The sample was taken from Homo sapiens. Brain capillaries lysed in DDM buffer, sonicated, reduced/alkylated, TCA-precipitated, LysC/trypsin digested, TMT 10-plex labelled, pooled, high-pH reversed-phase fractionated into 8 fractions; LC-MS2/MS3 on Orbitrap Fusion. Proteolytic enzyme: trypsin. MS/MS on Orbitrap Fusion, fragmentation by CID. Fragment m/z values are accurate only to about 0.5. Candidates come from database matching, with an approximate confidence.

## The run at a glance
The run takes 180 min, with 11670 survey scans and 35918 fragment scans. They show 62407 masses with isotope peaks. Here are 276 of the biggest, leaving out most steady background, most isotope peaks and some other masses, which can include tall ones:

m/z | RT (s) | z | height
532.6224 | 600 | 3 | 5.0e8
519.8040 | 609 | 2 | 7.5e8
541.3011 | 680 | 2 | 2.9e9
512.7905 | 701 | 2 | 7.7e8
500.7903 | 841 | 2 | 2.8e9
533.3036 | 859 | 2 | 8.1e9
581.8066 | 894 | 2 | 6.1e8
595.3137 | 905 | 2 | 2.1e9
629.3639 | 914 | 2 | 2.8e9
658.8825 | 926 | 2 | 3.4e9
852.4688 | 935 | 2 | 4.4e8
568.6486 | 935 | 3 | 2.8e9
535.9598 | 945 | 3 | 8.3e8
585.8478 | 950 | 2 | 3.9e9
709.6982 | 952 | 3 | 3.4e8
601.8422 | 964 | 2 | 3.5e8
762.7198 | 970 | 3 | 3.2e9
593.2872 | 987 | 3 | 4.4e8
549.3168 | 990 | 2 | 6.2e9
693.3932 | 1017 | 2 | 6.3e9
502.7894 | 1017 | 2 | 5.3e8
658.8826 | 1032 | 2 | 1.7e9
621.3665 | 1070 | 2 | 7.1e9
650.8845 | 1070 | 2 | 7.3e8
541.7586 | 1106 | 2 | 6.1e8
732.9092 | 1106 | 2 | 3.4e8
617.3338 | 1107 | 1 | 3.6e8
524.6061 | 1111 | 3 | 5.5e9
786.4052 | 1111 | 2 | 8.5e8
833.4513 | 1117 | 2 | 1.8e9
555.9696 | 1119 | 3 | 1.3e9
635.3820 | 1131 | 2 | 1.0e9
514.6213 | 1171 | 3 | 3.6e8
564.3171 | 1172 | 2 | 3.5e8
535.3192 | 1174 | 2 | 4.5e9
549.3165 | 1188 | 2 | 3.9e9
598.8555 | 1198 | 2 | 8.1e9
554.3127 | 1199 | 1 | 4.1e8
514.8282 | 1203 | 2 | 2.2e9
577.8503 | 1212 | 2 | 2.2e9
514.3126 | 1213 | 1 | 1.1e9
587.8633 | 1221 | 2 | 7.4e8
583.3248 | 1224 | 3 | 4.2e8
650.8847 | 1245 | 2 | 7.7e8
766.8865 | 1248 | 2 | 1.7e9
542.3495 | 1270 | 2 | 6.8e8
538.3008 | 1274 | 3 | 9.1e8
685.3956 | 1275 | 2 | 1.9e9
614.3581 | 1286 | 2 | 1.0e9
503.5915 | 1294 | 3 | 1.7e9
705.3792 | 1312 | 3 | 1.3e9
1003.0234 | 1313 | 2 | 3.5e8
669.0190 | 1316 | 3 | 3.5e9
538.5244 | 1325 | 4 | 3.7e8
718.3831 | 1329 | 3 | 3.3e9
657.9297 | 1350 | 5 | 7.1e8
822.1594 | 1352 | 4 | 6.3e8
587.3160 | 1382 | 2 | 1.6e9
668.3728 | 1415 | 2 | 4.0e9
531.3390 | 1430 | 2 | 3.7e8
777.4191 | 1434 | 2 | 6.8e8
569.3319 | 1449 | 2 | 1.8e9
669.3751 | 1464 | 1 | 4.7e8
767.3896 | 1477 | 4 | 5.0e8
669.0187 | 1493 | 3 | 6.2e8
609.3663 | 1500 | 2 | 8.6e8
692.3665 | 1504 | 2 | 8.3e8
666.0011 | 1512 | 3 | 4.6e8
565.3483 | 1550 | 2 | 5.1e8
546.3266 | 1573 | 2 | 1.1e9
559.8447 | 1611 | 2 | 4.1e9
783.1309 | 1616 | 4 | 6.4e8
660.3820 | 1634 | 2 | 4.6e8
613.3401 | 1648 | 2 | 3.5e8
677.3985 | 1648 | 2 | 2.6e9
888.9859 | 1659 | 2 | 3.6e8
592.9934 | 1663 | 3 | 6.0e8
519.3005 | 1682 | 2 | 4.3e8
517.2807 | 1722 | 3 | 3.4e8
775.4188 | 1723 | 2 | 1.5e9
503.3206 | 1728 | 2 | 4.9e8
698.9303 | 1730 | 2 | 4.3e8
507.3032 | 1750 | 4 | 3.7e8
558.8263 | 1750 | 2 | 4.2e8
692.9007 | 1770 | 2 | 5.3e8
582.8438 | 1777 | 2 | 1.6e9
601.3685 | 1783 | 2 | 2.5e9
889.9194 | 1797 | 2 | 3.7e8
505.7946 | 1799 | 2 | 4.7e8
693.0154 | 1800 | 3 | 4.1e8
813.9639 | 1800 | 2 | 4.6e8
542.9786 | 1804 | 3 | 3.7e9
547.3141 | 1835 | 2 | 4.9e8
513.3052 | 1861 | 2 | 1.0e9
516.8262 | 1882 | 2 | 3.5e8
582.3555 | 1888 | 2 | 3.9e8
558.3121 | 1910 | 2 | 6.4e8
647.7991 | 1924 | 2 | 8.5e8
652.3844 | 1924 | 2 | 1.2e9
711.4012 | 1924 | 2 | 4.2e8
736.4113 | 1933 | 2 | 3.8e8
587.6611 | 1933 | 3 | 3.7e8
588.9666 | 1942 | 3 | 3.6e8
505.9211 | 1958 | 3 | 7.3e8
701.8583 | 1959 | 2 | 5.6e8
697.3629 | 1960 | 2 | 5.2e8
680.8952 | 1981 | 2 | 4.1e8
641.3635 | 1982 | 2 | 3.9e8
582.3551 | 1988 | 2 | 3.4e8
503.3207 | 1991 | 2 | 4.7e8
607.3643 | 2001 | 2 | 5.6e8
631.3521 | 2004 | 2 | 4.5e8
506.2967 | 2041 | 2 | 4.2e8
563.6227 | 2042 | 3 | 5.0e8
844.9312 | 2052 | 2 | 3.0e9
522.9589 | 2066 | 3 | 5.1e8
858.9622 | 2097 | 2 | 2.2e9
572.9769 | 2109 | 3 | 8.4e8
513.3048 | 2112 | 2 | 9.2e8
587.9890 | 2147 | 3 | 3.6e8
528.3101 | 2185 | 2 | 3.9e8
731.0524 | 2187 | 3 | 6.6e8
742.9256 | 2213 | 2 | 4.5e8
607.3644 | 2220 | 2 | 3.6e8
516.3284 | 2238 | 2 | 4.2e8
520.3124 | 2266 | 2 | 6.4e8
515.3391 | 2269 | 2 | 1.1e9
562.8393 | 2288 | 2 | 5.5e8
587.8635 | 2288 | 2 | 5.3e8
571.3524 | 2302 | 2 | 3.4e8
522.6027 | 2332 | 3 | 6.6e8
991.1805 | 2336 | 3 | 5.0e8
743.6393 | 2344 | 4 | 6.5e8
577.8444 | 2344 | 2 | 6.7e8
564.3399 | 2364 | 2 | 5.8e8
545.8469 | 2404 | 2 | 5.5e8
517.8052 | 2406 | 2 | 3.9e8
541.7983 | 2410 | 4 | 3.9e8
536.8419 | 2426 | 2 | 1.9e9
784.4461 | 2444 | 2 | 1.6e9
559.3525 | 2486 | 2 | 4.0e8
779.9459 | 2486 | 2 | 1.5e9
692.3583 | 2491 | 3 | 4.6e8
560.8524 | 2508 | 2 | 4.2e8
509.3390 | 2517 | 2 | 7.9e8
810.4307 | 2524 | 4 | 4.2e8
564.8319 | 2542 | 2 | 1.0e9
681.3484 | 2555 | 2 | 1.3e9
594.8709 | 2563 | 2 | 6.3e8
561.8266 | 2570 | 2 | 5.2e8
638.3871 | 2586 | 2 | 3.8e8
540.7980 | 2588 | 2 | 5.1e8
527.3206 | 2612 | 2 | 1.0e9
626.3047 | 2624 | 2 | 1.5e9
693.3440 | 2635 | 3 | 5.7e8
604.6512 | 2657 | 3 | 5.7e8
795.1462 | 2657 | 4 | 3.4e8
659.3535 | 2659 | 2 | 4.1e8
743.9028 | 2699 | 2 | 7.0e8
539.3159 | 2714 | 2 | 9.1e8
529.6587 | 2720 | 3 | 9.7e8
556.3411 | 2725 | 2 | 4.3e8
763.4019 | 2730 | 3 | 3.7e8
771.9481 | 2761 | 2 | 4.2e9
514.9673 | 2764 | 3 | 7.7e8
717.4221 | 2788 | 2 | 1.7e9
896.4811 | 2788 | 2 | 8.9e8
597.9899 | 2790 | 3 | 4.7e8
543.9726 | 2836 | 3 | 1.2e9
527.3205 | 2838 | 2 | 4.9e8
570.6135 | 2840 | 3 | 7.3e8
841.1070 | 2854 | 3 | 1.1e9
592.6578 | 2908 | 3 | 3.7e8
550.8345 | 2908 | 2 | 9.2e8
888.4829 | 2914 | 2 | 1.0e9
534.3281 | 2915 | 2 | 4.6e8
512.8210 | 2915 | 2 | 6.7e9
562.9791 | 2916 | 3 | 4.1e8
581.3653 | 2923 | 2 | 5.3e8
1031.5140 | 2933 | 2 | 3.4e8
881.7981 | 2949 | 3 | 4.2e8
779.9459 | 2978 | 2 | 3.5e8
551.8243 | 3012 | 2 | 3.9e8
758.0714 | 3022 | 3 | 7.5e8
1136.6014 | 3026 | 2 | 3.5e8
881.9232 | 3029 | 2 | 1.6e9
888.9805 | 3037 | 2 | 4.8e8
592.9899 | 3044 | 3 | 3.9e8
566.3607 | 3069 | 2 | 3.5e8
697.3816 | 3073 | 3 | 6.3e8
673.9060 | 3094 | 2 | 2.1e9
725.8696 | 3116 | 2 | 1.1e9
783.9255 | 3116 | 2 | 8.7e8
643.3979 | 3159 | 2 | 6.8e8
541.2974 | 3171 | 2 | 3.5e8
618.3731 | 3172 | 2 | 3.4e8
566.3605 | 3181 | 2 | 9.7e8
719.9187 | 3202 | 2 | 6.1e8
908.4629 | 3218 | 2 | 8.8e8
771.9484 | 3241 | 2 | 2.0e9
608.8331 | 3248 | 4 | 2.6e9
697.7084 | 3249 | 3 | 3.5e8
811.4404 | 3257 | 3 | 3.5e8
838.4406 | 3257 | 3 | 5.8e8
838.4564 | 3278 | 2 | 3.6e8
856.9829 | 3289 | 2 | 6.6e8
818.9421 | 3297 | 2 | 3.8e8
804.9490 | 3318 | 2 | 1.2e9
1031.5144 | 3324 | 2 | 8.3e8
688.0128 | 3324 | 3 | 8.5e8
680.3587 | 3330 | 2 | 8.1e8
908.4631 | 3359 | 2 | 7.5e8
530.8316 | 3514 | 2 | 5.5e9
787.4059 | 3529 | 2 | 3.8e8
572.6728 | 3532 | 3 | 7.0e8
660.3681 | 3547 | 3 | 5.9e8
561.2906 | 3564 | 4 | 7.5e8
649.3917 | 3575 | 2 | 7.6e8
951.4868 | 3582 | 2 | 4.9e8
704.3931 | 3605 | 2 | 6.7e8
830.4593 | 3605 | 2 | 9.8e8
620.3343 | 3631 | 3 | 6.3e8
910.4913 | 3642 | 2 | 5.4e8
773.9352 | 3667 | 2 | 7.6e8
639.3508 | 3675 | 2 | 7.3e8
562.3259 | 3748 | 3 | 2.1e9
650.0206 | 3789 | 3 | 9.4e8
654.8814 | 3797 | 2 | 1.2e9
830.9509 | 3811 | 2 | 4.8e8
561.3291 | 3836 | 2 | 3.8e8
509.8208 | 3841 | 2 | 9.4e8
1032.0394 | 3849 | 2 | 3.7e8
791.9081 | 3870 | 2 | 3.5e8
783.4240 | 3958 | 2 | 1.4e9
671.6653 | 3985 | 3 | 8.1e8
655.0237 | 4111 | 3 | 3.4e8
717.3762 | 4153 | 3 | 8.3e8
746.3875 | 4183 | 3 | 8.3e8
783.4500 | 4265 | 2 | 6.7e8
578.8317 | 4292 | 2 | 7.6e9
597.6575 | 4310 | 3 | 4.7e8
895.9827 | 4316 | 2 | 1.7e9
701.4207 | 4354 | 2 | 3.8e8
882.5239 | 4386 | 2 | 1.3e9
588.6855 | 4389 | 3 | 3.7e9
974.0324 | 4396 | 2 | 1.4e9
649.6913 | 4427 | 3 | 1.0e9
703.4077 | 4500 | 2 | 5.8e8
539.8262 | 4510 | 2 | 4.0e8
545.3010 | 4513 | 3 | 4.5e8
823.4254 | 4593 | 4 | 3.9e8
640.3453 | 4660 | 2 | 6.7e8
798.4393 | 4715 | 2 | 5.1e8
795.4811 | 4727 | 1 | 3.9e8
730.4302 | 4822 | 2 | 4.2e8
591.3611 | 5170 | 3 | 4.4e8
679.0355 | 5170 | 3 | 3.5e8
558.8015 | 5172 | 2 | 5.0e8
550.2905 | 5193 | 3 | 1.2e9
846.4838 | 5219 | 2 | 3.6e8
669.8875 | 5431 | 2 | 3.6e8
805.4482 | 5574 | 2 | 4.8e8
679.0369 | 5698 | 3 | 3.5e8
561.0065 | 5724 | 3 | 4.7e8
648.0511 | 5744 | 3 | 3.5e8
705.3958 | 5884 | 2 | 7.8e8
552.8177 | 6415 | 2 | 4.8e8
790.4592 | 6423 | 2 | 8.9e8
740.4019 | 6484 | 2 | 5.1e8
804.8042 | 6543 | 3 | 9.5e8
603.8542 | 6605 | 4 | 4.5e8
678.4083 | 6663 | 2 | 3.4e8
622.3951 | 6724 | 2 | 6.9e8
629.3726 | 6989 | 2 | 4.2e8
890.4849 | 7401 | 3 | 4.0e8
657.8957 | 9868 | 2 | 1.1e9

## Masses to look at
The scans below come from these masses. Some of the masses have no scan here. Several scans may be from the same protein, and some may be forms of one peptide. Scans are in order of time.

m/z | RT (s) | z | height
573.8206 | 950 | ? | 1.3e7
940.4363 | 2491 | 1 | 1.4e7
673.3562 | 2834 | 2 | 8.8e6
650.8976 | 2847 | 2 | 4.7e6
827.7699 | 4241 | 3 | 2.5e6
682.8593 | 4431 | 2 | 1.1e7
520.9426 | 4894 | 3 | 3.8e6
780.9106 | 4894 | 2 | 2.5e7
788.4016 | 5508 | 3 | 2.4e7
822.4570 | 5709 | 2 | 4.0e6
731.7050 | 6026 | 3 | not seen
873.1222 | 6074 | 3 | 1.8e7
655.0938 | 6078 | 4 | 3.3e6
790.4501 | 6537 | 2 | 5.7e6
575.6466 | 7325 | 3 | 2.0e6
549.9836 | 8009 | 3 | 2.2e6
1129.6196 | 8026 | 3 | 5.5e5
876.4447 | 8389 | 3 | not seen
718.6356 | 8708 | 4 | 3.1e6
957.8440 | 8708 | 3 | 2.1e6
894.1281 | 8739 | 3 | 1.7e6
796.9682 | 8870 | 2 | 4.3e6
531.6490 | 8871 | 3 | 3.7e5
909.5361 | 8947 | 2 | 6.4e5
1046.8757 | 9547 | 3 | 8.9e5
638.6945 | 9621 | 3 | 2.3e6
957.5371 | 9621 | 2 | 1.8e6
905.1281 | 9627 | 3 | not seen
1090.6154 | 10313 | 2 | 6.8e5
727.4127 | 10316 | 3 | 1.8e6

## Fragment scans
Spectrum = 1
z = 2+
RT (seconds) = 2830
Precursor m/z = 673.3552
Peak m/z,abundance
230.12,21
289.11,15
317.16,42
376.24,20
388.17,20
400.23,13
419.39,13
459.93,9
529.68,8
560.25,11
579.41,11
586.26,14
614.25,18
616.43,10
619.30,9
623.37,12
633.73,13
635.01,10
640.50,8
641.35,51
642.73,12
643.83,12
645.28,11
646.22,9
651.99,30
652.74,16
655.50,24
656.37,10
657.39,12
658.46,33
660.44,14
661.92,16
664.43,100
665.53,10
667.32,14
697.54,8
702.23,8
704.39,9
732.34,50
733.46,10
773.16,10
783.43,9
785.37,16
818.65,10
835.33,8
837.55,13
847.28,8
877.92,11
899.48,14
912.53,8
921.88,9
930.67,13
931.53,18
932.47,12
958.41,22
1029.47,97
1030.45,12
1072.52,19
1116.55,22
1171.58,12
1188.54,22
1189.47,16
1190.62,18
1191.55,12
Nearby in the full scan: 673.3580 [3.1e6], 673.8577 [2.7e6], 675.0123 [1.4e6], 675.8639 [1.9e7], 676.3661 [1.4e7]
Peak annotations:
y3: 388.17
y5: 614.25
y7: 785.37
y9: 1029.47
b1: 317.16
b5: 732.34
b7: 958.41
b8: 1072.52
b9: 1171.58
a1: 289.11
a5: 704.39
precursor-H2O++: 664.43
b5 isotope: 733.46
y9 isotope: 1030.45
Proposed sequence: [TMT6plex]-SPFGNPENVR
Confidence: secure
Protein: Dedicator of cytokinesis protein 6 (DOCK6, Q96HP0)

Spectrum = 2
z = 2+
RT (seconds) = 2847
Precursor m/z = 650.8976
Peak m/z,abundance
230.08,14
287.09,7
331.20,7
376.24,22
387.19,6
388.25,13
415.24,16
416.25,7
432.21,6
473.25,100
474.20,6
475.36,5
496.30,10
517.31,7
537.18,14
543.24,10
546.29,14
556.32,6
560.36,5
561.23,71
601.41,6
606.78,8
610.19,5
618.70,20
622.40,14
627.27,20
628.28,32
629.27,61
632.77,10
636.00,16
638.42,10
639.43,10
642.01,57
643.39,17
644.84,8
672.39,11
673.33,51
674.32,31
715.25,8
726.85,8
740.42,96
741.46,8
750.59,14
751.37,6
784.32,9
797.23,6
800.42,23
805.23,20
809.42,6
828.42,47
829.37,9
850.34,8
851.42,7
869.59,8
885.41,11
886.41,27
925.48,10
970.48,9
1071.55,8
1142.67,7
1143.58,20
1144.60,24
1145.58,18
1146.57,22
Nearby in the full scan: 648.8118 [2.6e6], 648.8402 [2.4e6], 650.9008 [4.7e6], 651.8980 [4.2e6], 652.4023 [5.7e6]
Peak annotations:
y1: 376.24
y2: 473.25
y4: 643.39
y5: 740.42
y6: 869.59
y7: 970.48
b1: 331.20
b2: 432.21
b3: 561.23
b5: 715.25
b6: 828.42
b7: 925.48
b3-H2O: 543.24
a6: 800.42
precursor-H2O++: 642.01
y2 isotope: 474.20
y5 isotope: 741.46
b6 isotope: 829.37
Proposed sequence: [TMT6plex]-TTEPGIPK[TMT6plex]
Confidence: secure
Protein: Dedicator of cytokinesis protein 6 (DOCK6, Q96HP0)

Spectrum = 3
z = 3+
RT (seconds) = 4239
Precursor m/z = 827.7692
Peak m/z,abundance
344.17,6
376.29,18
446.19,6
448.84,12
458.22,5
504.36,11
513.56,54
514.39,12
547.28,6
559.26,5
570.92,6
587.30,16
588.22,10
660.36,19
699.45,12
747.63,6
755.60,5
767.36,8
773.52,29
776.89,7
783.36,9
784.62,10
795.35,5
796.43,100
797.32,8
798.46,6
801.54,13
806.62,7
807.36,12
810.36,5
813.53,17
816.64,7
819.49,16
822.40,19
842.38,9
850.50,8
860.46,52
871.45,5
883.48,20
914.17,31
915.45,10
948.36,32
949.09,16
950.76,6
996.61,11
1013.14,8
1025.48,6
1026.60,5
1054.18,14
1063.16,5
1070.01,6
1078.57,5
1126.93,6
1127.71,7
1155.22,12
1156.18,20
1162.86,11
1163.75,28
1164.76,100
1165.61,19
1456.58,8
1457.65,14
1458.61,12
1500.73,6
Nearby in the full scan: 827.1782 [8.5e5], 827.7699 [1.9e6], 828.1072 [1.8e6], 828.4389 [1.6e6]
Peak annotations:
y1: 376.29
y3++: 448.84
y4: 1025.48
y4++: 513.56
y5++: 570.92
y11++: 948.36
b1: 344.17
b2: 458.22
b3: 587.30
b5: 783.36
b6: 914.17
b10: 1456.58
a3: 559.26
y8++ or b11-H2O++: 784.62
y4 isotope: 1026.60
Proposed sequence: [TMT6plex]-NNEPVMYTYDEYK[TMT6plex]K[TMT6plex]
Confidence: secure
Protein: Collagen alpha-1(VIII) chain (COL8A1, P27658)

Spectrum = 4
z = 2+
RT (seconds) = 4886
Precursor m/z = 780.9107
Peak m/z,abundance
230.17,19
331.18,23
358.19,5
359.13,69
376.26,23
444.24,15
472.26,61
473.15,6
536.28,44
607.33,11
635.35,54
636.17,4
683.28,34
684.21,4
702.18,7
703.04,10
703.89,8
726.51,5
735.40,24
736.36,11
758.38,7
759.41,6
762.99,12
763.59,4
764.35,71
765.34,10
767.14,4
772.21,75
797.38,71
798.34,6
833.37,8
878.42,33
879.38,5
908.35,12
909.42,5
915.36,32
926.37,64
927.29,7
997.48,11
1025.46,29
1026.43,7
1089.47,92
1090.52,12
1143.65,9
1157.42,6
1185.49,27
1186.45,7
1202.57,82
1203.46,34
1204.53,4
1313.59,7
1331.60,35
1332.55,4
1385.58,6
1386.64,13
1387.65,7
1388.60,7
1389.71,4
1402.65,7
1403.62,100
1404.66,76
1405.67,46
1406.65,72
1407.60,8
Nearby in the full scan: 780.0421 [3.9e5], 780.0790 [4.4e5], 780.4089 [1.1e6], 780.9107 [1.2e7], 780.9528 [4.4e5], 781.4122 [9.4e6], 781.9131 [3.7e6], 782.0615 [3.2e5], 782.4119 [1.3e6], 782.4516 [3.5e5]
Peak annotations:
y1: 376.26
y2: 536.28
y3: 683.28
y4: 797.38
y5: 926.37
y6: 1089.47
y7: 1202.57
b1: 359.13
b2: 472.26
b3: 635.35
b4: 764.35
b5: 878.42
b6: 1025.46
b7: 1185.49
y1-H2O: 358.19
y5-H2O: 908.35
a1: 331.18
a2: 444.24
a3: 607.33
a6: 997.48
a7: 1157.42
precursor-H2O++: 772.21
b2 isotope: 473.15
b3 isotope: 636.17
y3 isotope: 684.21
b4 isotope: 765.34
y4 isotope: 798.34
b5 isotope: 879.38
y5 isotope: 927.29
b6 isotope: 1026.43
y6 isotope: 1090.52
b7 isotope: 1186.45
y7 isotope: 1203.46
Proposed sequence: [TMT6plex]-ELYENFC[Carbamidomethyl]K[TMT6plex]
Confidence: secure
Protein: Atlastin-3 (ATL3, Q6DD88)

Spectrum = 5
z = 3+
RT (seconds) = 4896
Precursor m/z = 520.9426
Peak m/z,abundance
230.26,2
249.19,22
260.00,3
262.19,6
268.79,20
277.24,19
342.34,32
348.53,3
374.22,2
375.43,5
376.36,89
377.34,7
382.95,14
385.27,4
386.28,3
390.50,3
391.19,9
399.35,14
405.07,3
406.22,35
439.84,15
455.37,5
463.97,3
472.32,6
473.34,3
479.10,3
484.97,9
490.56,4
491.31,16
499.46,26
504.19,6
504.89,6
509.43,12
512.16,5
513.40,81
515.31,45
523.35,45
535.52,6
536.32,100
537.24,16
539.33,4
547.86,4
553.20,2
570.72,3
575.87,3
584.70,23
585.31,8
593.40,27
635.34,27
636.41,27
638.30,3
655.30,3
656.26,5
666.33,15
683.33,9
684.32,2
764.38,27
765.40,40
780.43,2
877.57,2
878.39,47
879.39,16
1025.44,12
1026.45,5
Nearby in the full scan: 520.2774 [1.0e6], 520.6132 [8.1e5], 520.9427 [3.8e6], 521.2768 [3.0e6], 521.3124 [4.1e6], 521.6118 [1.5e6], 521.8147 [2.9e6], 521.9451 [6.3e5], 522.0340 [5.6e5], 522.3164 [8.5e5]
The same neutral mass as scan 4, in a different charge state and at about the same time. Recurring here: that scan's b2, b3, b4, b5, b6, y1, y2 and y3.
Peak annotations:
y1: 376.36
y2: 536.32
y2++: 268.79
y3: 683.33
y3++: 342.34
y4++: 399.35
y5++: 463.97
b2: 472.32
b3: 635.34
b4: 764.38
b4++: 382.95
b5: 878.39
b5++: 439.84
b6: 1025.44
b6++: 513.40
b7++: 593.40
y3-NH3: 666.33
b6-H2O++: 504.19
precursor-H2O+++: 515.31
y1 isotope: 377.34
b2 isotope: 473.34
y2 isotope: 537.24
y3 isotope: 684.32
b5 isotope: 879.39
b6 isotope: 1026.45
Proposed sequence: [TMT6plex]-ELYENFC[Carbamidomethyl]K[TMT6plex]
Confidence: secure
Protein: Atlastin-3 (ATL3, Q6DD88)

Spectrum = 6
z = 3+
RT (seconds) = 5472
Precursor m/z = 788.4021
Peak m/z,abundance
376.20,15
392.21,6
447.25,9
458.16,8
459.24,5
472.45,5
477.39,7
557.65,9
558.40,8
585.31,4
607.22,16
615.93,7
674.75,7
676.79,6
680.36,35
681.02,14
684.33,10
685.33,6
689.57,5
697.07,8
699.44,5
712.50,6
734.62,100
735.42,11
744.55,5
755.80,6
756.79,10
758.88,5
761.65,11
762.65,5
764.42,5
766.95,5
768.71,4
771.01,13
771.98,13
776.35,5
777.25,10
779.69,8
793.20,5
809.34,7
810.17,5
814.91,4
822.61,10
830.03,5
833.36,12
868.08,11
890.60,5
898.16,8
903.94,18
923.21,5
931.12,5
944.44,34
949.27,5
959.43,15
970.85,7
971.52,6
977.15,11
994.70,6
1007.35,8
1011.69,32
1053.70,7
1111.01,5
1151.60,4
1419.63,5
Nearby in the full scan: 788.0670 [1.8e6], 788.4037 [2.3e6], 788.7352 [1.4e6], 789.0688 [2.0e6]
Peak annotations:
y1: 376.20
y2: 447.25
y3: 607.22
y5: 822.61
y10++: 676.79
y11++: 712.50
y12++: 776.35
y14++: 898.16
y17++: 1053.70
b10: 1011.69
b12++: 585.31
b16++: 814.91
b18++: 959.43
b7-NH3: 680.36
b12-H2O: 1151.60
Proposed sequence: ASVPTIQDQASAMQLSQC[Carbamidomethyl]AK[TMT6plex]
Confidence: secure
Protein: Talin-1 (TLN1, Q9Y490)

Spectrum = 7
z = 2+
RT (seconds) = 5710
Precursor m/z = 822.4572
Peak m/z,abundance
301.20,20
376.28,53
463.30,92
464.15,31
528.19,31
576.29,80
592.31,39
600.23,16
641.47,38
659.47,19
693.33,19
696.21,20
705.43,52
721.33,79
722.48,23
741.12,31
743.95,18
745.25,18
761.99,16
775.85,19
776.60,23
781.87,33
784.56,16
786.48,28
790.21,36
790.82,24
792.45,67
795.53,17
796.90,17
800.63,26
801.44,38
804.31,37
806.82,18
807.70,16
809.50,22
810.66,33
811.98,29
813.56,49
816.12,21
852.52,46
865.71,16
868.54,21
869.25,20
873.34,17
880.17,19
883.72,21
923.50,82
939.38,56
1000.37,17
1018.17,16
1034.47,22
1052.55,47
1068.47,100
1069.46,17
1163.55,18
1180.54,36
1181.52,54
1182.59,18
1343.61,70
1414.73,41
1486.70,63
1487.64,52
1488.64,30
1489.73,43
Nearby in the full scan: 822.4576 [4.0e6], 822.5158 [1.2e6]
Peak annotations:
y1: 376.28
y2: 463.30
y3: 576.29
y4: 705.43
y5: 852.52
y6: 923.50
y7: 1052.55
y8: 1180.54
y9: 1343.61
b1: 301.20
b3: 592.31
b4: 721.33
b5: 792.45
b6: 939.38
b7: 1068.47
b8: 1181.52
y7-H2O: 1034.47
a4: 693.33
b8-H2O or y8-NH3: 1163.55
precursor-H2O++: 813.56
b4 isotope: 722.48
b7 isotope: 1069.46
b8 isotope: 1182.59
Proposed sequence: [TMT6plex]-AYQEAFEISK[TMT6plex]
Confidence: secure
Protein: 14-3-3 protein beta/alpha (YWHAB, P31946) (or a close relative)

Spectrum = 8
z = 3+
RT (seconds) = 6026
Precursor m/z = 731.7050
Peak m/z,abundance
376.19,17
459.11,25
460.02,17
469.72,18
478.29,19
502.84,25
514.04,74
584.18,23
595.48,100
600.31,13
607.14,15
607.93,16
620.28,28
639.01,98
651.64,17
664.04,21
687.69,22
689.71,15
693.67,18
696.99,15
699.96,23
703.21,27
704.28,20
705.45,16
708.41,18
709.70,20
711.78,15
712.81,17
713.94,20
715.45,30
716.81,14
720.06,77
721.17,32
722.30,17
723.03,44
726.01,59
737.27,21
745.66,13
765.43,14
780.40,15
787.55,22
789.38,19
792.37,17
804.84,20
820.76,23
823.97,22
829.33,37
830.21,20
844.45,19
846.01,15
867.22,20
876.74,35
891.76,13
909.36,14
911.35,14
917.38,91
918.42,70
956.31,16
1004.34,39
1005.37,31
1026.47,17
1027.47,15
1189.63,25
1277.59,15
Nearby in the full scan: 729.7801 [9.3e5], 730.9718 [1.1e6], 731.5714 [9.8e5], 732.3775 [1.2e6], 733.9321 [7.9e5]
Peak annotations:
y5: 620.28
y8: 917.38
y8++: 459.11
y9: 1004.34
y9++: 502.84
y10++: 584.18
b7: 1026.47
b8: 1189.63
b8++: 595.48
b9++: 639.01
b10++: 687.69
b12++: 787.55
y6-H2O: 703.21
b4-NH3: 780.40
precursor-H2O+++: 726.01
y9 isotope: 1005.37
Proposed sequence: [TMT6plex]-YQYLSAAYSPVTTDTQR
Confidence: probable
Protein: Dedicator of cytokinesis protein 6 (DOCK6, Q96HP0)

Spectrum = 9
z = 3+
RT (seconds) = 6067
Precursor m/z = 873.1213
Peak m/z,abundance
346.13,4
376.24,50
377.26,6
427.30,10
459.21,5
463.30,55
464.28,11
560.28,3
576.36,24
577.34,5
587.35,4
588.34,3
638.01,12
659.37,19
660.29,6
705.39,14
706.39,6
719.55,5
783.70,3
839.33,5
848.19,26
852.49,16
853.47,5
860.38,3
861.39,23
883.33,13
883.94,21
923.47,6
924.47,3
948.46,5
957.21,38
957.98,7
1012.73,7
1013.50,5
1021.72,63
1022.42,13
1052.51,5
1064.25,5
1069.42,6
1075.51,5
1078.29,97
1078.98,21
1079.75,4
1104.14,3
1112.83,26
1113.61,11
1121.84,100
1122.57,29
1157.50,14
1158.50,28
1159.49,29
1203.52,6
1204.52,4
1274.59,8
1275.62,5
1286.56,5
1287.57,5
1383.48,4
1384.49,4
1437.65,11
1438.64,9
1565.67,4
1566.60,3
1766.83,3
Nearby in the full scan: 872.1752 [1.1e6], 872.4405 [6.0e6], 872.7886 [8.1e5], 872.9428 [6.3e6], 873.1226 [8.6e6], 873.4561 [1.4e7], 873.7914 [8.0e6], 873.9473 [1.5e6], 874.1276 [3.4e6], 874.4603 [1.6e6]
Against scan 7, the neutral mass is about 973.44 Da heavier. Shared peaks include that scan's y1, y2, y3, y4, y5, y6 and y7. Shifted by that mass: that scan's b1 to 1274.59 (b10 here), b3 to 1565.67 (b12 here).
Peak annotations:
y1: 376.24
y2: 463.30
y3: 576.36
y4: 705.39
y5: 852.49
y6: 923.47
y7: 1052.51
b2: 459.21
b3: 560.28
b4: 659.37
b6: 860.38
b8: 1075.51
b9: 1203.52
b10: 1274.59
b10++: 638.01
b11: 1437.65
b11++: 719.55
b12: 1565.67
b13++: 848.19
b14++: 883.33
b15++: 957.21
b16++: 1021.72
b17++: 1078.29
b18++: 1121.84
y1 isotope: 377.26
y2 isotope: 464.28
y3 isotope: 577.34
b4 isotope: 660.29
y4 isotope: 706.39
y5 isotope: 853.47
y6 isotope: 924.47
b9 isotope: 1204.52
b10 isotope: 1275.62
b11 isotope: 1438.64
b12 isotope: 1566.60
Proposed sequence: [TMT6plex]-QTTVSNSQQAYQEAFEISK[TMT6plex]
Confidence: secure
Protein: 14-3-3 protein beta/alpha (YWHAB, P31946)

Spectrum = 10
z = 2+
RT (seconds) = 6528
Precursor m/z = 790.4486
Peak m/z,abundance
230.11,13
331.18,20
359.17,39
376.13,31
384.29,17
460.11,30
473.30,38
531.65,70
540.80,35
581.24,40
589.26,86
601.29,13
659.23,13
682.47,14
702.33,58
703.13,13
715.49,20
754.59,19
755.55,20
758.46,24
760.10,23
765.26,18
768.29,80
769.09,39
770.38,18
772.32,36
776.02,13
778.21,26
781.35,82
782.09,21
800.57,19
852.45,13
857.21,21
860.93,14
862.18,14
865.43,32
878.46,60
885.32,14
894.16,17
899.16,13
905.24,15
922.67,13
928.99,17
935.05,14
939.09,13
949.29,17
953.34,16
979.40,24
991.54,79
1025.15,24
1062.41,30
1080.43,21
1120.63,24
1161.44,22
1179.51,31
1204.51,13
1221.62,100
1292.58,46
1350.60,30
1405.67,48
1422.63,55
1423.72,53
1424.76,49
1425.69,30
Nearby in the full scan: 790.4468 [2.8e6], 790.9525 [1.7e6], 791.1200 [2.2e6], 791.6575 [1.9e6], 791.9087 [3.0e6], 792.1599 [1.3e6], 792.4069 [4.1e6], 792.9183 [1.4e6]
Peak annotations:
y5: 601.29
y6: 715.49
y7: 878.46
y8: 991.54
y9: 1120.63
y10: 1221.62
b1: 359.17
b2: 460.11
b3: 589.26
b4: 702.33
b5: 865.43
b6: 979.40
b7: 1080.43
b8: 1179.51
b9: 1292.58
b10: 1405.67
y3-NH3: 384.29
b7-H2O: 1062.41
a1: 331.18
precursor-H2O++: 781.35
Proposed sequence: [TMT6plex]-ETEIYNTVLLR
Confidence: secure
Protein: Activin receptor type-1-like (ACVRL1, P37023)

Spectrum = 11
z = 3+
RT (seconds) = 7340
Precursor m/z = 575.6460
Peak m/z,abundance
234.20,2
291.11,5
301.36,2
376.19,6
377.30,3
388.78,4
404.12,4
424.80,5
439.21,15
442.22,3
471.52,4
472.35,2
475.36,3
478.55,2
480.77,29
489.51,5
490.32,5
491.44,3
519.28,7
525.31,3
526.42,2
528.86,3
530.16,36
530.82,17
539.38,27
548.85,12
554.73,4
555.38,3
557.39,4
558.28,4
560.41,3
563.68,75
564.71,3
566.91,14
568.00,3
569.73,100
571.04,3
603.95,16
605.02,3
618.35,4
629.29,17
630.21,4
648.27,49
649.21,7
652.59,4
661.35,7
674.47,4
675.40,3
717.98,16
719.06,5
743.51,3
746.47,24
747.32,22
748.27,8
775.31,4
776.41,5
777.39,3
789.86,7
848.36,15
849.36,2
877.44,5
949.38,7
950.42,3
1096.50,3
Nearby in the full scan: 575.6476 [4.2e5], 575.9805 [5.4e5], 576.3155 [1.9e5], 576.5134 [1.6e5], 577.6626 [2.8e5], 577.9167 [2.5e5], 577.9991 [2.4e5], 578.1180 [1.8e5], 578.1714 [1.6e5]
Peak annotations:
y1: 376.19
y4: 648.27
y5: 747.32
y6: 848.36
y6++: 424.80
b6: 746.47
b7: 877.44
b7++: 439.21
b9++: 539.38
b8-H2O++: 480.77
b9-H2O++: 530.16
precursor-H2O+++: 569.73
y4 isotope: 649.21
y5 isotope: 748.27
y6 isotope: 849.36
Proposed sequence: [TMT6plex]-GN[Deamidated]SSLGMTVSANK[TMT6plex]
Confidence: uncertain
Protein: Multiple PDZ domain protein (MPDZ, O75970), if the peptide is right

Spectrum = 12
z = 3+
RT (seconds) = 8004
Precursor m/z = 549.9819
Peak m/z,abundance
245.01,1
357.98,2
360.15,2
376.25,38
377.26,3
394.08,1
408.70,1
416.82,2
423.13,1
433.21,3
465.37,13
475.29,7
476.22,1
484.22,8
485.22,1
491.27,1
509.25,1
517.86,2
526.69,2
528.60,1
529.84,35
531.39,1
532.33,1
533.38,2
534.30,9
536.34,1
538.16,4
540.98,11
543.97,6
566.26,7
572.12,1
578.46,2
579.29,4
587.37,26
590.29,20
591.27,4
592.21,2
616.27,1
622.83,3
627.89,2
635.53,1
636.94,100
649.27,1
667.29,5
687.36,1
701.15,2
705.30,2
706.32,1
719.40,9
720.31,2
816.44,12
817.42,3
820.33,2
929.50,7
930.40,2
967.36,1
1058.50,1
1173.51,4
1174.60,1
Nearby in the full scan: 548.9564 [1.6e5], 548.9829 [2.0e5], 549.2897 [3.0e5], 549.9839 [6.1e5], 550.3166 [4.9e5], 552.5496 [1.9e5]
Peak annotations:
y1: 376.25
y3: 590.29
y4: 719.40
y7++: 538.16
b6: 816.44
b7: 929.50
b7++: 465.37
b8++: 529.84
b10++: 636.94
precursor-H2O+++: 543.97
y1 isotope: 377.26
y3 isotope: 591.27
y4 isotope: 720.31
b6 isotope: 817.42
b7 isotope: 930.40
Proposed sequence: [TMT6plex]-SAGQENLETLK[TMT6plex]
Confidence: probable
Protein: Nestin (NES, P48681)

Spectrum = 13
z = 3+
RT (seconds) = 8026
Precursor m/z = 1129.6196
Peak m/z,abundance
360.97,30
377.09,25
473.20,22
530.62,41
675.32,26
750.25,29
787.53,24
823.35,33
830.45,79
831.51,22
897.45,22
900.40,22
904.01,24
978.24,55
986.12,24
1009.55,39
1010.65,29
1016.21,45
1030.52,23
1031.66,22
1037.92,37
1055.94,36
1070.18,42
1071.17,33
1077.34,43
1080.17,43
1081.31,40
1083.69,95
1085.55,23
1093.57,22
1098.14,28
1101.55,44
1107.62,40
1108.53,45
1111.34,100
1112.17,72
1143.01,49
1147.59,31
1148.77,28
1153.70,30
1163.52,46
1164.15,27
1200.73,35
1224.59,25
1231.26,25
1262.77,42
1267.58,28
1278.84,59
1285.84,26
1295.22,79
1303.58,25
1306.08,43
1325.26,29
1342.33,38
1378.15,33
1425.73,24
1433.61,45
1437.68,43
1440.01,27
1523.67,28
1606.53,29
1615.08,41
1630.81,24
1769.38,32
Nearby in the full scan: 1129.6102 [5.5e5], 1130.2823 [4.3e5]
Peak annotations:
y3: 830.45
y4++: 473.20
y7: 1262.77
y13++: 978.24
y15++: 1070.18
y17++: 1147.59
y19++: 1231.26
b8: 1093.57
b20++: 1163.52
b22++: 1278.84
a6: 897.45
y3 isotope: 831.51
Proposed sequence: [TMT6plex]-ERIPEAPAGPPSDFGLFLSDDDPK[TMT6plex]K[TMT6plex] with an M+1 precursor
Confidence: uncertain
Protein: Talin-1 (TLN1, Q9Y490), if the peptide is right

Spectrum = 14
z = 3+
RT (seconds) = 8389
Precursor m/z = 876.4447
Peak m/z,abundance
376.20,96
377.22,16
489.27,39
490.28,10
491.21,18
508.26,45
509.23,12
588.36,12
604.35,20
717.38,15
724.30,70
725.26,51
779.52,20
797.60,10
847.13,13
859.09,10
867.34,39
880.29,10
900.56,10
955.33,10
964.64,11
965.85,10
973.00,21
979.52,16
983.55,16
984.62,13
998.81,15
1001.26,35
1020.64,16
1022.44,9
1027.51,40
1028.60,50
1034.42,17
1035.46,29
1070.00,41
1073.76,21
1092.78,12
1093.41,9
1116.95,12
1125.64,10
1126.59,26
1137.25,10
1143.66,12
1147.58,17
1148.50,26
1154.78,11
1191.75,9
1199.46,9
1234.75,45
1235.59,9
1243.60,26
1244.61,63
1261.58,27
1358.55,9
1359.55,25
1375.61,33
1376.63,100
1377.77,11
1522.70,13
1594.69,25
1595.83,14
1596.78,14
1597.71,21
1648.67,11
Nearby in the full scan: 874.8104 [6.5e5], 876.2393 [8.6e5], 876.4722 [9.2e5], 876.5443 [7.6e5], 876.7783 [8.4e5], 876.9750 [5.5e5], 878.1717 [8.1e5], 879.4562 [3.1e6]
Peak annotations:
y1: 376.20
y2: 489.27
y3: 588.36
y6: 979.52
y10++: 779.52
y16++: 1093.41
b7: 983.55
b9: 1199.46
b10: 1359.55
b12: 1648.67
b16++: 1070.00
b17++: 1126.59
b15++ or y15-H2O++: 1020.64
y1 isotope: 377.22
y2 isotope: 490.28
b7 isotope: 984.62
Proposed sequence: [TMT6plex]-VLQQGDISEC[Carbamidomethyl]C[Carbamidomethyl]EPYMVLK[TMT6plex]
Confidence: probable
Protein: Dedicator of cytokinesis protein 6 (DOCK6, Q96HP0)

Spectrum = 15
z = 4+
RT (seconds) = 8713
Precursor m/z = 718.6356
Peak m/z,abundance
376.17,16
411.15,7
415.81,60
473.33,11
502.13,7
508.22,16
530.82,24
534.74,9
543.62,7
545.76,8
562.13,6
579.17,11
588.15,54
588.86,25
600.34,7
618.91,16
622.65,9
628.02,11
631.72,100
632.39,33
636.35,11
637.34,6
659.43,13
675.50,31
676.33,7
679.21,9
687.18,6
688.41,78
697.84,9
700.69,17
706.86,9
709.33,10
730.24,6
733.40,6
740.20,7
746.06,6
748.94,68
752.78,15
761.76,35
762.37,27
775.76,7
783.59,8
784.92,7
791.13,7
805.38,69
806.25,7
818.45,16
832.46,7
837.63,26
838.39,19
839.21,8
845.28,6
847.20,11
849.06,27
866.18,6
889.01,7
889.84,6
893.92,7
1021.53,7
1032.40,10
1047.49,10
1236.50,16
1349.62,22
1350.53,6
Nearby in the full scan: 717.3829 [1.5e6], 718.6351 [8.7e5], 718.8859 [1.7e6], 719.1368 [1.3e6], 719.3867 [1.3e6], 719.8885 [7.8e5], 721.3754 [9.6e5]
Peak annotations:
y1: 376.17
y4++: 473.33
y5++: 530.82
y6++: 588.15
y7++: 631.72
y8++: 688.41
y9++: 761.76
y10++: 818.45
y11++: 847.20
b4: 411.15
b5: 508.22
b6: 579.17
b7: 636.35
b11: 1032.40
b13: 1236.50
b13++: 618.91
b14: 1349.62
b14++: 675.50
b15++: 748.94
b16++: 805.38
b17++: 849.06
y3++ or b9++: 415.81
b14 isotope: 1350.53
Proposed sequence: IPEAPAGPPSDFGLFLSDDDPK[TMT6plex]K[TMT6plex]
Confidence: secure
Protein: Talin-1 (TLN1, Q9Y490)

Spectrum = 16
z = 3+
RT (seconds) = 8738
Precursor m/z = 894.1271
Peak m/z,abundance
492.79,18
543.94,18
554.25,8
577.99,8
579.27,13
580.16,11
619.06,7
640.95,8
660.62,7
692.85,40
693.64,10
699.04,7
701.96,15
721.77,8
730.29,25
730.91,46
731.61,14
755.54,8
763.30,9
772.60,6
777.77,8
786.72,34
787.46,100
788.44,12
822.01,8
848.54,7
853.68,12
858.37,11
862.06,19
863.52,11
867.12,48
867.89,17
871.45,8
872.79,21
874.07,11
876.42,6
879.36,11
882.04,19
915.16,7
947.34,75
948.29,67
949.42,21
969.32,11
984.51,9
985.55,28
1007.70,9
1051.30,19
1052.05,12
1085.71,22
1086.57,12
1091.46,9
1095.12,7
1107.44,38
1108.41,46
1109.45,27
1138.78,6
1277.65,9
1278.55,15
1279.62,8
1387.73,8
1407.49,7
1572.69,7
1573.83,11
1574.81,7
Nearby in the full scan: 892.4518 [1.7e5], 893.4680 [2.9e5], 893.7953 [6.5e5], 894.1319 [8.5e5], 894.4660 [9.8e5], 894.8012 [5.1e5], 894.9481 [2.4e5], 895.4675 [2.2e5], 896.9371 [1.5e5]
Peak annotations:
y5: 579.27
y7: 763.30
y9: 947.34
y10: 1107.44
y10++: 554.25
y12: 1277.65
y16++: 848.54
b6: 871.45
b7: 984.51
b8: 1085.71
b11++: 701.96
b13: 1572.69
b13++: 786.72
b14++: 867.12
b18++: 1051.30
b11-H2O++: 692.85
b17-H2O++: 985.55
b8 isotope: 1086.57
Proposed sequence: [TMT6plex]-AIQESLLTSTEGLC[Carbamidomethyl]PSALSETSR with an M+1 precursor
Confidence: favoured
Other contenders: [TMT6plex]-AIQ[Deamidated]ESLLTSTEGLC[Carbamidomethyl]PSALSETSR, outside chance
The 1 Da shift has two readings: isotope or deamidation.
Protein: Ankyrin repeat domain-containing protein 13A (ANKRD13A, Q8IZ07)

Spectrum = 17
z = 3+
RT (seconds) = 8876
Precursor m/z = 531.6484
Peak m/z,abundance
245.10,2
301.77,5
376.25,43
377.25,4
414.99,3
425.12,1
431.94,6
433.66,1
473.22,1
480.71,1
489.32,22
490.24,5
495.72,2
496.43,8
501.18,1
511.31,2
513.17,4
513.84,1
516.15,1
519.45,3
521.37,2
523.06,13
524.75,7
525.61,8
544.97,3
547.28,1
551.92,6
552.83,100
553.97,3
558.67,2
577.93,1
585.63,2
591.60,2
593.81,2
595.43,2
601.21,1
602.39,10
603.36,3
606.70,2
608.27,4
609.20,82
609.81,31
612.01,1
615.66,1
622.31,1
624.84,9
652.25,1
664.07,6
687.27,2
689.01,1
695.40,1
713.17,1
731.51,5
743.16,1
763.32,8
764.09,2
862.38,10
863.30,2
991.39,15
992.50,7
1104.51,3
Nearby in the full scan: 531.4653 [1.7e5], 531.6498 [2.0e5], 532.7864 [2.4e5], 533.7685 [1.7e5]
Peak annotations:
y1: 376.25
y2: 489.32
y2++: 245.10
y3: 602.39
y3++: 301.77
y4: 731.51
y7++: 523.06
b5: 763.32
b6: 862.38
b7: 991.39
b7++: 496.43
b8: 1104.51
b8++: 552.83
b9++: 609.81
precursor-H2O+++: 525.61
y2 isotope: 490.24
y3 isotope: 603.36
b6 isotope: 863.30
b7 isotope: 992.50
Proposed sequence: [TMT6plex]-FGDDVVEIIK[TMT6plex]
Confidence: secure
Protein: Dedicator of cytokinesis protein 6 (DOCK6, Q96HP0)

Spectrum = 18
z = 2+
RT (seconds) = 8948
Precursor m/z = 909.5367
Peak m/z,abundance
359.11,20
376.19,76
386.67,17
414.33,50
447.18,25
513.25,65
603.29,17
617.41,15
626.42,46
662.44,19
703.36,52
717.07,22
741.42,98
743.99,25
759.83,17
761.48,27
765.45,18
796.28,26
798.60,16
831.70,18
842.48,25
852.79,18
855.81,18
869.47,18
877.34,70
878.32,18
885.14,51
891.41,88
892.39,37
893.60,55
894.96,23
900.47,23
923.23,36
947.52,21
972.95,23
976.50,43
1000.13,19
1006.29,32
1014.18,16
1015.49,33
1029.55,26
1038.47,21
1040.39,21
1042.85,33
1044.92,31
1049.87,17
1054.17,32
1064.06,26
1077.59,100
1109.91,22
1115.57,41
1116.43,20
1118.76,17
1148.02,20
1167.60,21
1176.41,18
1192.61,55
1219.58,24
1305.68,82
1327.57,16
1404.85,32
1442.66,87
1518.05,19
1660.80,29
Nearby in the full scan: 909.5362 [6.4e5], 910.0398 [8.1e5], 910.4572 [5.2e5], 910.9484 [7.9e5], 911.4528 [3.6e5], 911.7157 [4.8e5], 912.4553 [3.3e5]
Peak annotations:
y1: 376.19
y4: 703.36
y7: 976.50
y8: 1077.59
y9: 1192.61
y10: 1305.68
y11: 1404.85
b2: 414.33
b3: 513.25
b4: 626.42
b5: 741.42
b6: 842.48
b9: 1115.57
b12: 1442.66
y1-NH3: 359.11
precursor-H2O++: 900.47
b9 isotope: 1116.43
Proposed sequence: [TMT6plex]-AIVLDTASDVLDK[TMT6plex]
Confidence: secure
Protein: Talin-1 (TLN1, Q9Y490)

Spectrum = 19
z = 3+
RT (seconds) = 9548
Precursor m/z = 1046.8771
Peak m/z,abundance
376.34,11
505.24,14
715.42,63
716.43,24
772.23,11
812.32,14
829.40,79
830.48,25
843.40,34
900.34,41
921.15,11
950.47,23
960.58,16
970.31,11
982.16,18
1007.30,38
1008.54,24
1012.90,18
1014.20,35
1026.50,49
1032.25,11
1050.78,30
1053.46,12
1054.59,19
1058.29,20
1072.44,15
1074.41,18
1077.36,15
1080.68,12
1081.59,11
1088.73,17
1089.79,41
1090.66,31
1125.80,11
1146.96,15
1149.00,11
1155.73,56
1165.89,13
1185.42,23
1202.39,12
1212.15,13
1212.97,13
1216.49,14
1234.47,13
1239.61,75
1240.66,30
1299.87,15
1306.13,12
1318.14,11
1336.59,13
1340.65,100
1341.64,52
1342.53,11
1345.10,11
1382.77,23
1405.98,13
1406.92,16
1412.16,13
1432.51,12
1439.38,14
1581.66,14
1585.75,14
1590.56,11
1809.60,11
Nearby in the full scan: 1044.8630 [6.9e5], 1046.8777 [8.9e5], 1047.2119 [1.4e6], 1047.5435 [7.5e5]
Peak annotations:
y1: 376.34
y2: 505.24
y4: 715.42
y5: 829.40
y6: 960.58
y9: 1216.49
y14++: 900.34
y15++: 950.47
y18++: 1149.00
y23++: 1412.16
b5: 772.23
b6: 843.40
b8: 1053.46
b9: 1239.61
b10: 1340.65
b16++: 1026.50
b17++: 1054.59
b18++: 1089.79
b19++: 1155.73
b22++: 1318.14
y4 isotope: 716.43
y5 isotope: 830.48
b9 isotope: 1240.66
b10 isotope: 1341.64
Proposed sequence: [TMT6plex]-SPETQAPLWTPEEINQGAMNPLEK[TMT6plex]
Confidence: secure
Protein: Nestin (NES, P48681)

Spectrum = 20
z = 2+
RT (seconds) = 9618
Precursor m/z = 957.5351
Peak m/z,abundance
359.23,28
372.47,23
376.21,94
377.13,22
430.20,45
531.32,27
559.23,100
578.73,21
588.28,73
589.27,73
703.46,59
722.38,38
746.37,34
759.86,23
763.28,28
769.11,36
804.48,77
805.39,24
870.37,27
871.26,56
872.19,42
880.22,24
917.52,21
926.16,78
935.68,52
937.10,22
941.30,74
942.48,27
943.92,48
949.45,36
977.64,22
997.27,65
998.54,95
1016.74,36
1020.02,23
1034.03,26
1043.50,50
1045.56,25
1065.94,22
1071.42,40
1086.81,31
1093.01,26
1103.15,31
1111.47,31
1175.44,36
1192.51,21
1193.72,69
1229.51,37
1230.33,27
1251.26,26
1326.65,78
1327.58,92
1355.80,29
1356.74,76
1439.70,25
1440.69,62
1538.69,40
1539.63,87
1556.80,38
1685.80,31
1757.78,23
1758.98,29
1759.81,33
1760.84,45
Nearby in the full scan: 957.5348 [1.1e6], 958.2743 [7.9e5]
Peak annotations:
y1: 376.21
y3: 588.28
y4: 703.46
y5: 804.48
y6: 917.52
y7: 1045.56
y8: 1192.51
y9: 1355.80
b1: 359.23
b2: 430.20
b3: 559.23
b4: 722.38
b6: 997.27
b9: 1326.65
b10: 1439.70
b11: 1538.69
a3: 531.32
y1 isotope: 377.13
y5 isotope: 805.39
Proposed sequence: [TMT6plex]-EAEYFQLTDLVK[TMT6plex]
Confidence: secure
Protein: BTB/POZ domain-containing protein KCTD8 (KCTD8, Q6ZWB6)

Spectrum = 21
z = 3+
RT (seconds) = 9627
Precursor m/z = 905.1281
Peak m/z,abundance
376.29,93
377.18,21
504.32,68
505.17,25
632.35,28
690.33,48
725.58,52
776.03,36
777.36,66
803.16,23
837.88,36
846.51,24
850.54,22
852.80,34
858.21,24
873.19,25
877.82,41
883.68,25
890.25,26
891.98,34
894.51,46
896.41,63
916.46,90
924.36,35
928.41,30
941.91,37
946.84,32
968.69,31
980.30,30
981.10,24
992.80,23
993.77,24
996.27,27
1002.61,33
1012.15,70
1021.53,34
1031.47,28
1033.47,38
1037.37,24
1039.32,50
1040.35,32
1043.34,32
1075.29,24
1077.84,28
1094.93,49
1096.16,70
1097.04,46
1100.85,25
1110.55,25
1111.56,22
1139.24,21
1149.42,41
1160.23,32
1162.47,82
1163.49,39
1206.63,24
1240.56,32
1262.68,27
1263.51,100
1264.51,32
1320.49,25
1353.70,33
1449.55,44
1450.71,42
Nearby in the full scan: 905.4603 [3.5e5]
Peak annotations:
y1: 376.29
y2: 504.32
y3: 690.33
y4: 777.36
y5: 924.36
y6: 1039.32
y7: 1110.55
y10: 1449.55
y10++: 725.58
y11++: 776.03
b6: 803.16
b7: 916.46
b8: 1031.47
b9: 1162.47
b10: 1263.51
b10++: 632.35
b14++: 837.88
b16++: 968.69
b17++: 1012.15
b18-H2O++: 1096.16
y1 isotope: 377.18
y2 isotope: 505.17
y6 isotope: 1040.35
b9 isotope: 1163.49
b10 isotope: 1264.51
y10 isotope: 1450.71
Proposed sequence: [TMT6plex]-TQEGSAIDMTPIEADFSWQK[TMT6plex] with an M+1 precursor
Confidence: secure
Protein: DENN domain-containing protein 4C (DENND4C, Q5VZ89)

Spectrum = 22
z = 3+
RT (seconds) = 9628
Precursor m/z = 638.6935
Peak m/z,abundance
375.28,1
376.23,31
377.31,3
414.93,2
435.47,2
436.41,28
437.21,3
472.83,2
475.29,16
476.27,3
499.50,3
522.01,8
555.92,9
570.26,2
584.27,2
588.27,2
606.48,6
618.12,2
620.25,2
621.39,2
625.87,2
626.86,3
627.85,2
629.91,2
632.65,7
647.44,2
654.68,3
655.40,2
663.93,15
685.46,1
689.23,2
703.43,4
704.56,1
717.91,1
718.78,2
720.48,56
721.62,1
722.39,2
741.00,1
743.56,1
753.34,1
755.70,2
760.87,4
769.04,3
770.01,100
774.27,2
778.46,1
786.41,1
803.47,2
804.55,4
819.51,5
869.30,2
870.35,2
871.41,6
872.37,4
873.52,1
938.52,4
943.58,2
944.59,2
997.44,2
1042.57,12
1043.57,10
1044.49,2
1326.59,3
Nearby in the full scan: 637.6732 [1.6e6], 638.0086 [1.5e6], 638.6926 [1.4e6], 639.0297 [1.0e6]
The same neutral mass as scan 20, at another charge and at about the same time. Shared peaks include scan 20's b4, b6, b9, y1, y4 and y5.
Peak annotations:
y1: 376.23
y2: 475.29
y4: 703.43
y5: 804.55
b4: 722.39
b5: 869.30
b6: 997.44
b7++: 555.92
b8++: 606.48
b9: 1326.59
b9++: 663.93
b10++: 720.48
b11++: 770.01
b11-H2O++: 760.87
precursor-H2O+++: 632.65
y1 isotope: 377.31
y2 isotope: 476.27
y4 isotope: 704.56
Proposed sequence: [TMT6plex]-EAEYFQLTDLVK[TMT6plex]
Confidence: secure
Protein: BTB/POZ domain-containing protein KCTD8 (KCTD8, Q6ZWB6)

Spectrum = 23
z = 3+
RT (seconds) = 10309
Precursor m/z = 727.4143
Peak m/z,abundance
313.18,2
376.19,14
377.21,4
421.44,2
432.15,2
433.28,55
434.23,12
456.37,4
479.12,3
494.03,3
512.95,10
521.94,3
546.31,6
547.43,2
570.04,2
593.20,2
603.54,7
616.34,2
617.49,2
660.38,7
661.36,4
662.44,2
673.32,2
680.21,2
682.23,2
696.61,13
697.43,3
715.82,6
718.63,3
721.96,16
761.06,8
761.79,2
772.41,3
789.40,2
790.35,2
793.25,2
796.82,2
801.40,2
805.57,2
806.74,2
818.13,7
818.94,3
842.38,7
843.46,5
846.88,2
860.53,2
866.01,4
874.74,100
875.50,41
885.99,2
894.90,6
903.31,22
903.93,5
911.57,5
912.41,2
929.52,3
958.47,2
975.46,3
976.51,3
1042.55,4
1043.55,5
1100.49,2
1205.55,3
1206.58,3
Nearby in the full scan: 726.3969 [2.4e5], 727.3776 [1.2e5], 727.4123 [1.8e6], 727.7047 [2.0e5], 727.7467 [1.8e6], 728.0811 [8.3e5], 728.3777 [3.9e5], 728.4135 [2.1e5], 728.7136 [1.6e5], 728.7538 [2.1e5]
Peak annotations:
y1: 376.19
y2: 433.28
y3: 546.31
y4: 660.38
y5: 789.40
y6: 860.53
y7: 975.46
y14++: 903.93
b4: 616.34
b7: 929.52
b8: 1042.55
b8++: 521.94
b9: 1205.55
b11++: 696.61
b12++: 761.06
b14++: 874.74
b15++: 903.31
y5-NH3: 772.41
b7-H2O: 911.57
b8-H2O++: 512.95
y1 isotope: 377.21
y2 isotope: 434.23
y3 isotope: 547.43
y4 isotope: 661.36
b7-H2O isotope: 912.41
y7 isotope: 976.51
Proposed sequence: [TMT6plex]-SGIEILSLYDAENLGK[TMT6plex]
Confidence: secure
Protein: Long-chain-fatty-acid--CoA ligase 5 (ACSL5, Q9ULC5)

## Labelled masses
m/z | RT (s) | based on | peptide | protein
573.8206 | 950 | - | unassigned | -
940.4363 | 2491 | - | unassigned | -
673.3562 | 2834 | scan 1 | [TMT6plex]-SPFGNPENVR | DOCK6
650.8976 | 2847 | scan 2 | [TMT6plex]-TTEPGIPK[TMT6plex] | DOCK6
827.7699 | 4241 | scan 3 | [TMT6plex]-NNEPVMYTYDEYK[TMT6plex]K[TMT6plex] | COL8A1
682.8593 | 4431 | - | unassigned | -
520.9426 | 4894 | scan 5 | [TMT6plex]-ELYENFC[Carbamidomethyl]K[TMT6plex] | ATL3
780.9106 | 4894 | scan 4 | [TMT6plex]-ELYENFC[Carbamidomethyl]K[TMT6plex] | ATL3
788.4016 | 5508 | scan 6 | ASVPTIQDQASAMQLSQC[Carbamidomethyl]AK[TMT6plex] | TLN1
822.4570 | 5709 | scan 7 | [TMT6plex]-AYQEAFEISK[TMT6plex] | YWHAB (or a close relative)
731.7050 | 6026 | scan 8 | [TMT6plex]-YQYLSAAYSPVTTDTQR | DOCK6
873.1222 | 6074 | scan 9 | [TMT6plex]-QTTVSNSQQAYQEAFEISK[TMT6plex] | YWHAB
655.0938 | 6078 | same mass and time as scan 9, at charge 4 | [TMT6plex]-QTTVSNSQQAYQEAFEISK[TMT6plex] | YWHAB
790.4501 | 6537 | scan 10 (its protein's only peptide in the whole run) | [TMT6plex]-ETEIYNTVLLR | ACVRL1 (rests on one peptide)
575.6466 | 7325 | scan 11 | [TMT6plex]-GN[Deamidated]SSLGMTVSANK[TMT6plex] (uncertain) | MPDZ, if the peptide is right
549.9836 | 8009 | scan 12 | [TMT6plex]-SAGQENLETLK[TMT6plex] | NES
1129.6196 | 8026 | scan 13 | [TMT6plex]-ERIPEAPAGPPSDFGLFLSDDDPK[TMT6plex]K[TMT6plex] with an M+1 precursor (uncertain) | TLN1, if the peptide is right
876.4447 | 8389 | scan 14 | [TMT6plex]-VLQQGDISEC[Carbamidomethyl]C[Carbamidomethyl]EPYMVLK[TMT6plex] | DOCK6
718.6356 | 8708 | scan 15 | IPEAPAGPPSDFGLFLSDDDPK[TMT6plex]K[TMT6plex] | TLN1
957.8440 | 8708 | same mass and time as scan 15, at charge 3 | IPEAPAGPPSDFGLFLSDDDPK[TMT6plex]K[TMT6plex] | TLN1
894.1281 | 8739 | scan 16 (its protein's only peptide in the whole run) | [TMT6plex]-AIQESLLTSTEGLC[Carbamidomethyl]PSALSETSR with an M+1 precursor (uncertain) | ANKRD13A (rests on one peptide)
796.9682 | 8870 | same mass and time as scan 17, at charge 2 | [TMT6plex]-FGDDVVEIIK[TMT6plex] | DOCK6
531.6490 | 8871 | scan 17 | [TMT6plex]-FGDDVVEIIK[TMT6plex] | DOCK6
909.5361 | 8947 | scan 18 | [TMT6plex]-AIVLDTASDVLDK[TMT6plex] | TLN1
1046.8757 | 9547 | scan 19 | [TMT6plex]-SPETQAPLWTPEEINQGAMNPLEK[TMT6plex] | NES
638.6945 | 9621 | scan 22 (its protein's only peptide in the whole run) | [TMT6plex]-EAEYFQLTDLVK[TMT6plex] | KCTD8 (rests on one peptide)
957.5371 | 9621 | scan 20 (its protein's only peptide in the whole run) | [TMT6plex]-EAEYFQLTDLVK[TMT6plex] | KCTD8 (rests on one peptide)
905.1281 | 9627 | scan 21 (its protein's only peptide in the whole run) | [TMT6plex]-TQEGSAIDMTPIEADFSWQK[TMT6plex] with an M+1 precursor | DENND4C (rests on one peptide)
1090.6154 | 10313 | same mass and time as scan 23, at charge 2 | [TMT6plex]-SGIEILSLYDAENLGK[TMT6plex] | ACSL5
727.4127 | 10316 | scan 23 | [TMT6plex]-SGIEILSLYDAENLGK[TMT6plex] | ACSL5

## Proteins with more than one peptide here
- Scans 1, 2, 8, 14 and 17: 5 peptides of Dedicator of cytokinesis protein 6 (DOCK6, Q96HP0). These scans cover residues 94-101, 127-143, 345-362, 1343-1352 and 1794-1803 of its 2047 residues.
- Scans 6, 15 and 18: 3 peptides of Talin-1 (TLN1, Q9Y490). These scans cover residues 36-58, 1006-1025 and 1149-1161 of its 2541 residues. Scan 13 may belong here too.
- Scans 7 and 9: 2 peptides of 14-3-3 protein beta/alpha (YWHAB, P31946). These scans cover residues 141-159 of its 246 residues. 1 of the peptides could also come from a close relative.
- Scans 12 and 19: 2 peptides of Nestin (NES, P48681). These scans cover residues 831-865 of its 1621 residues.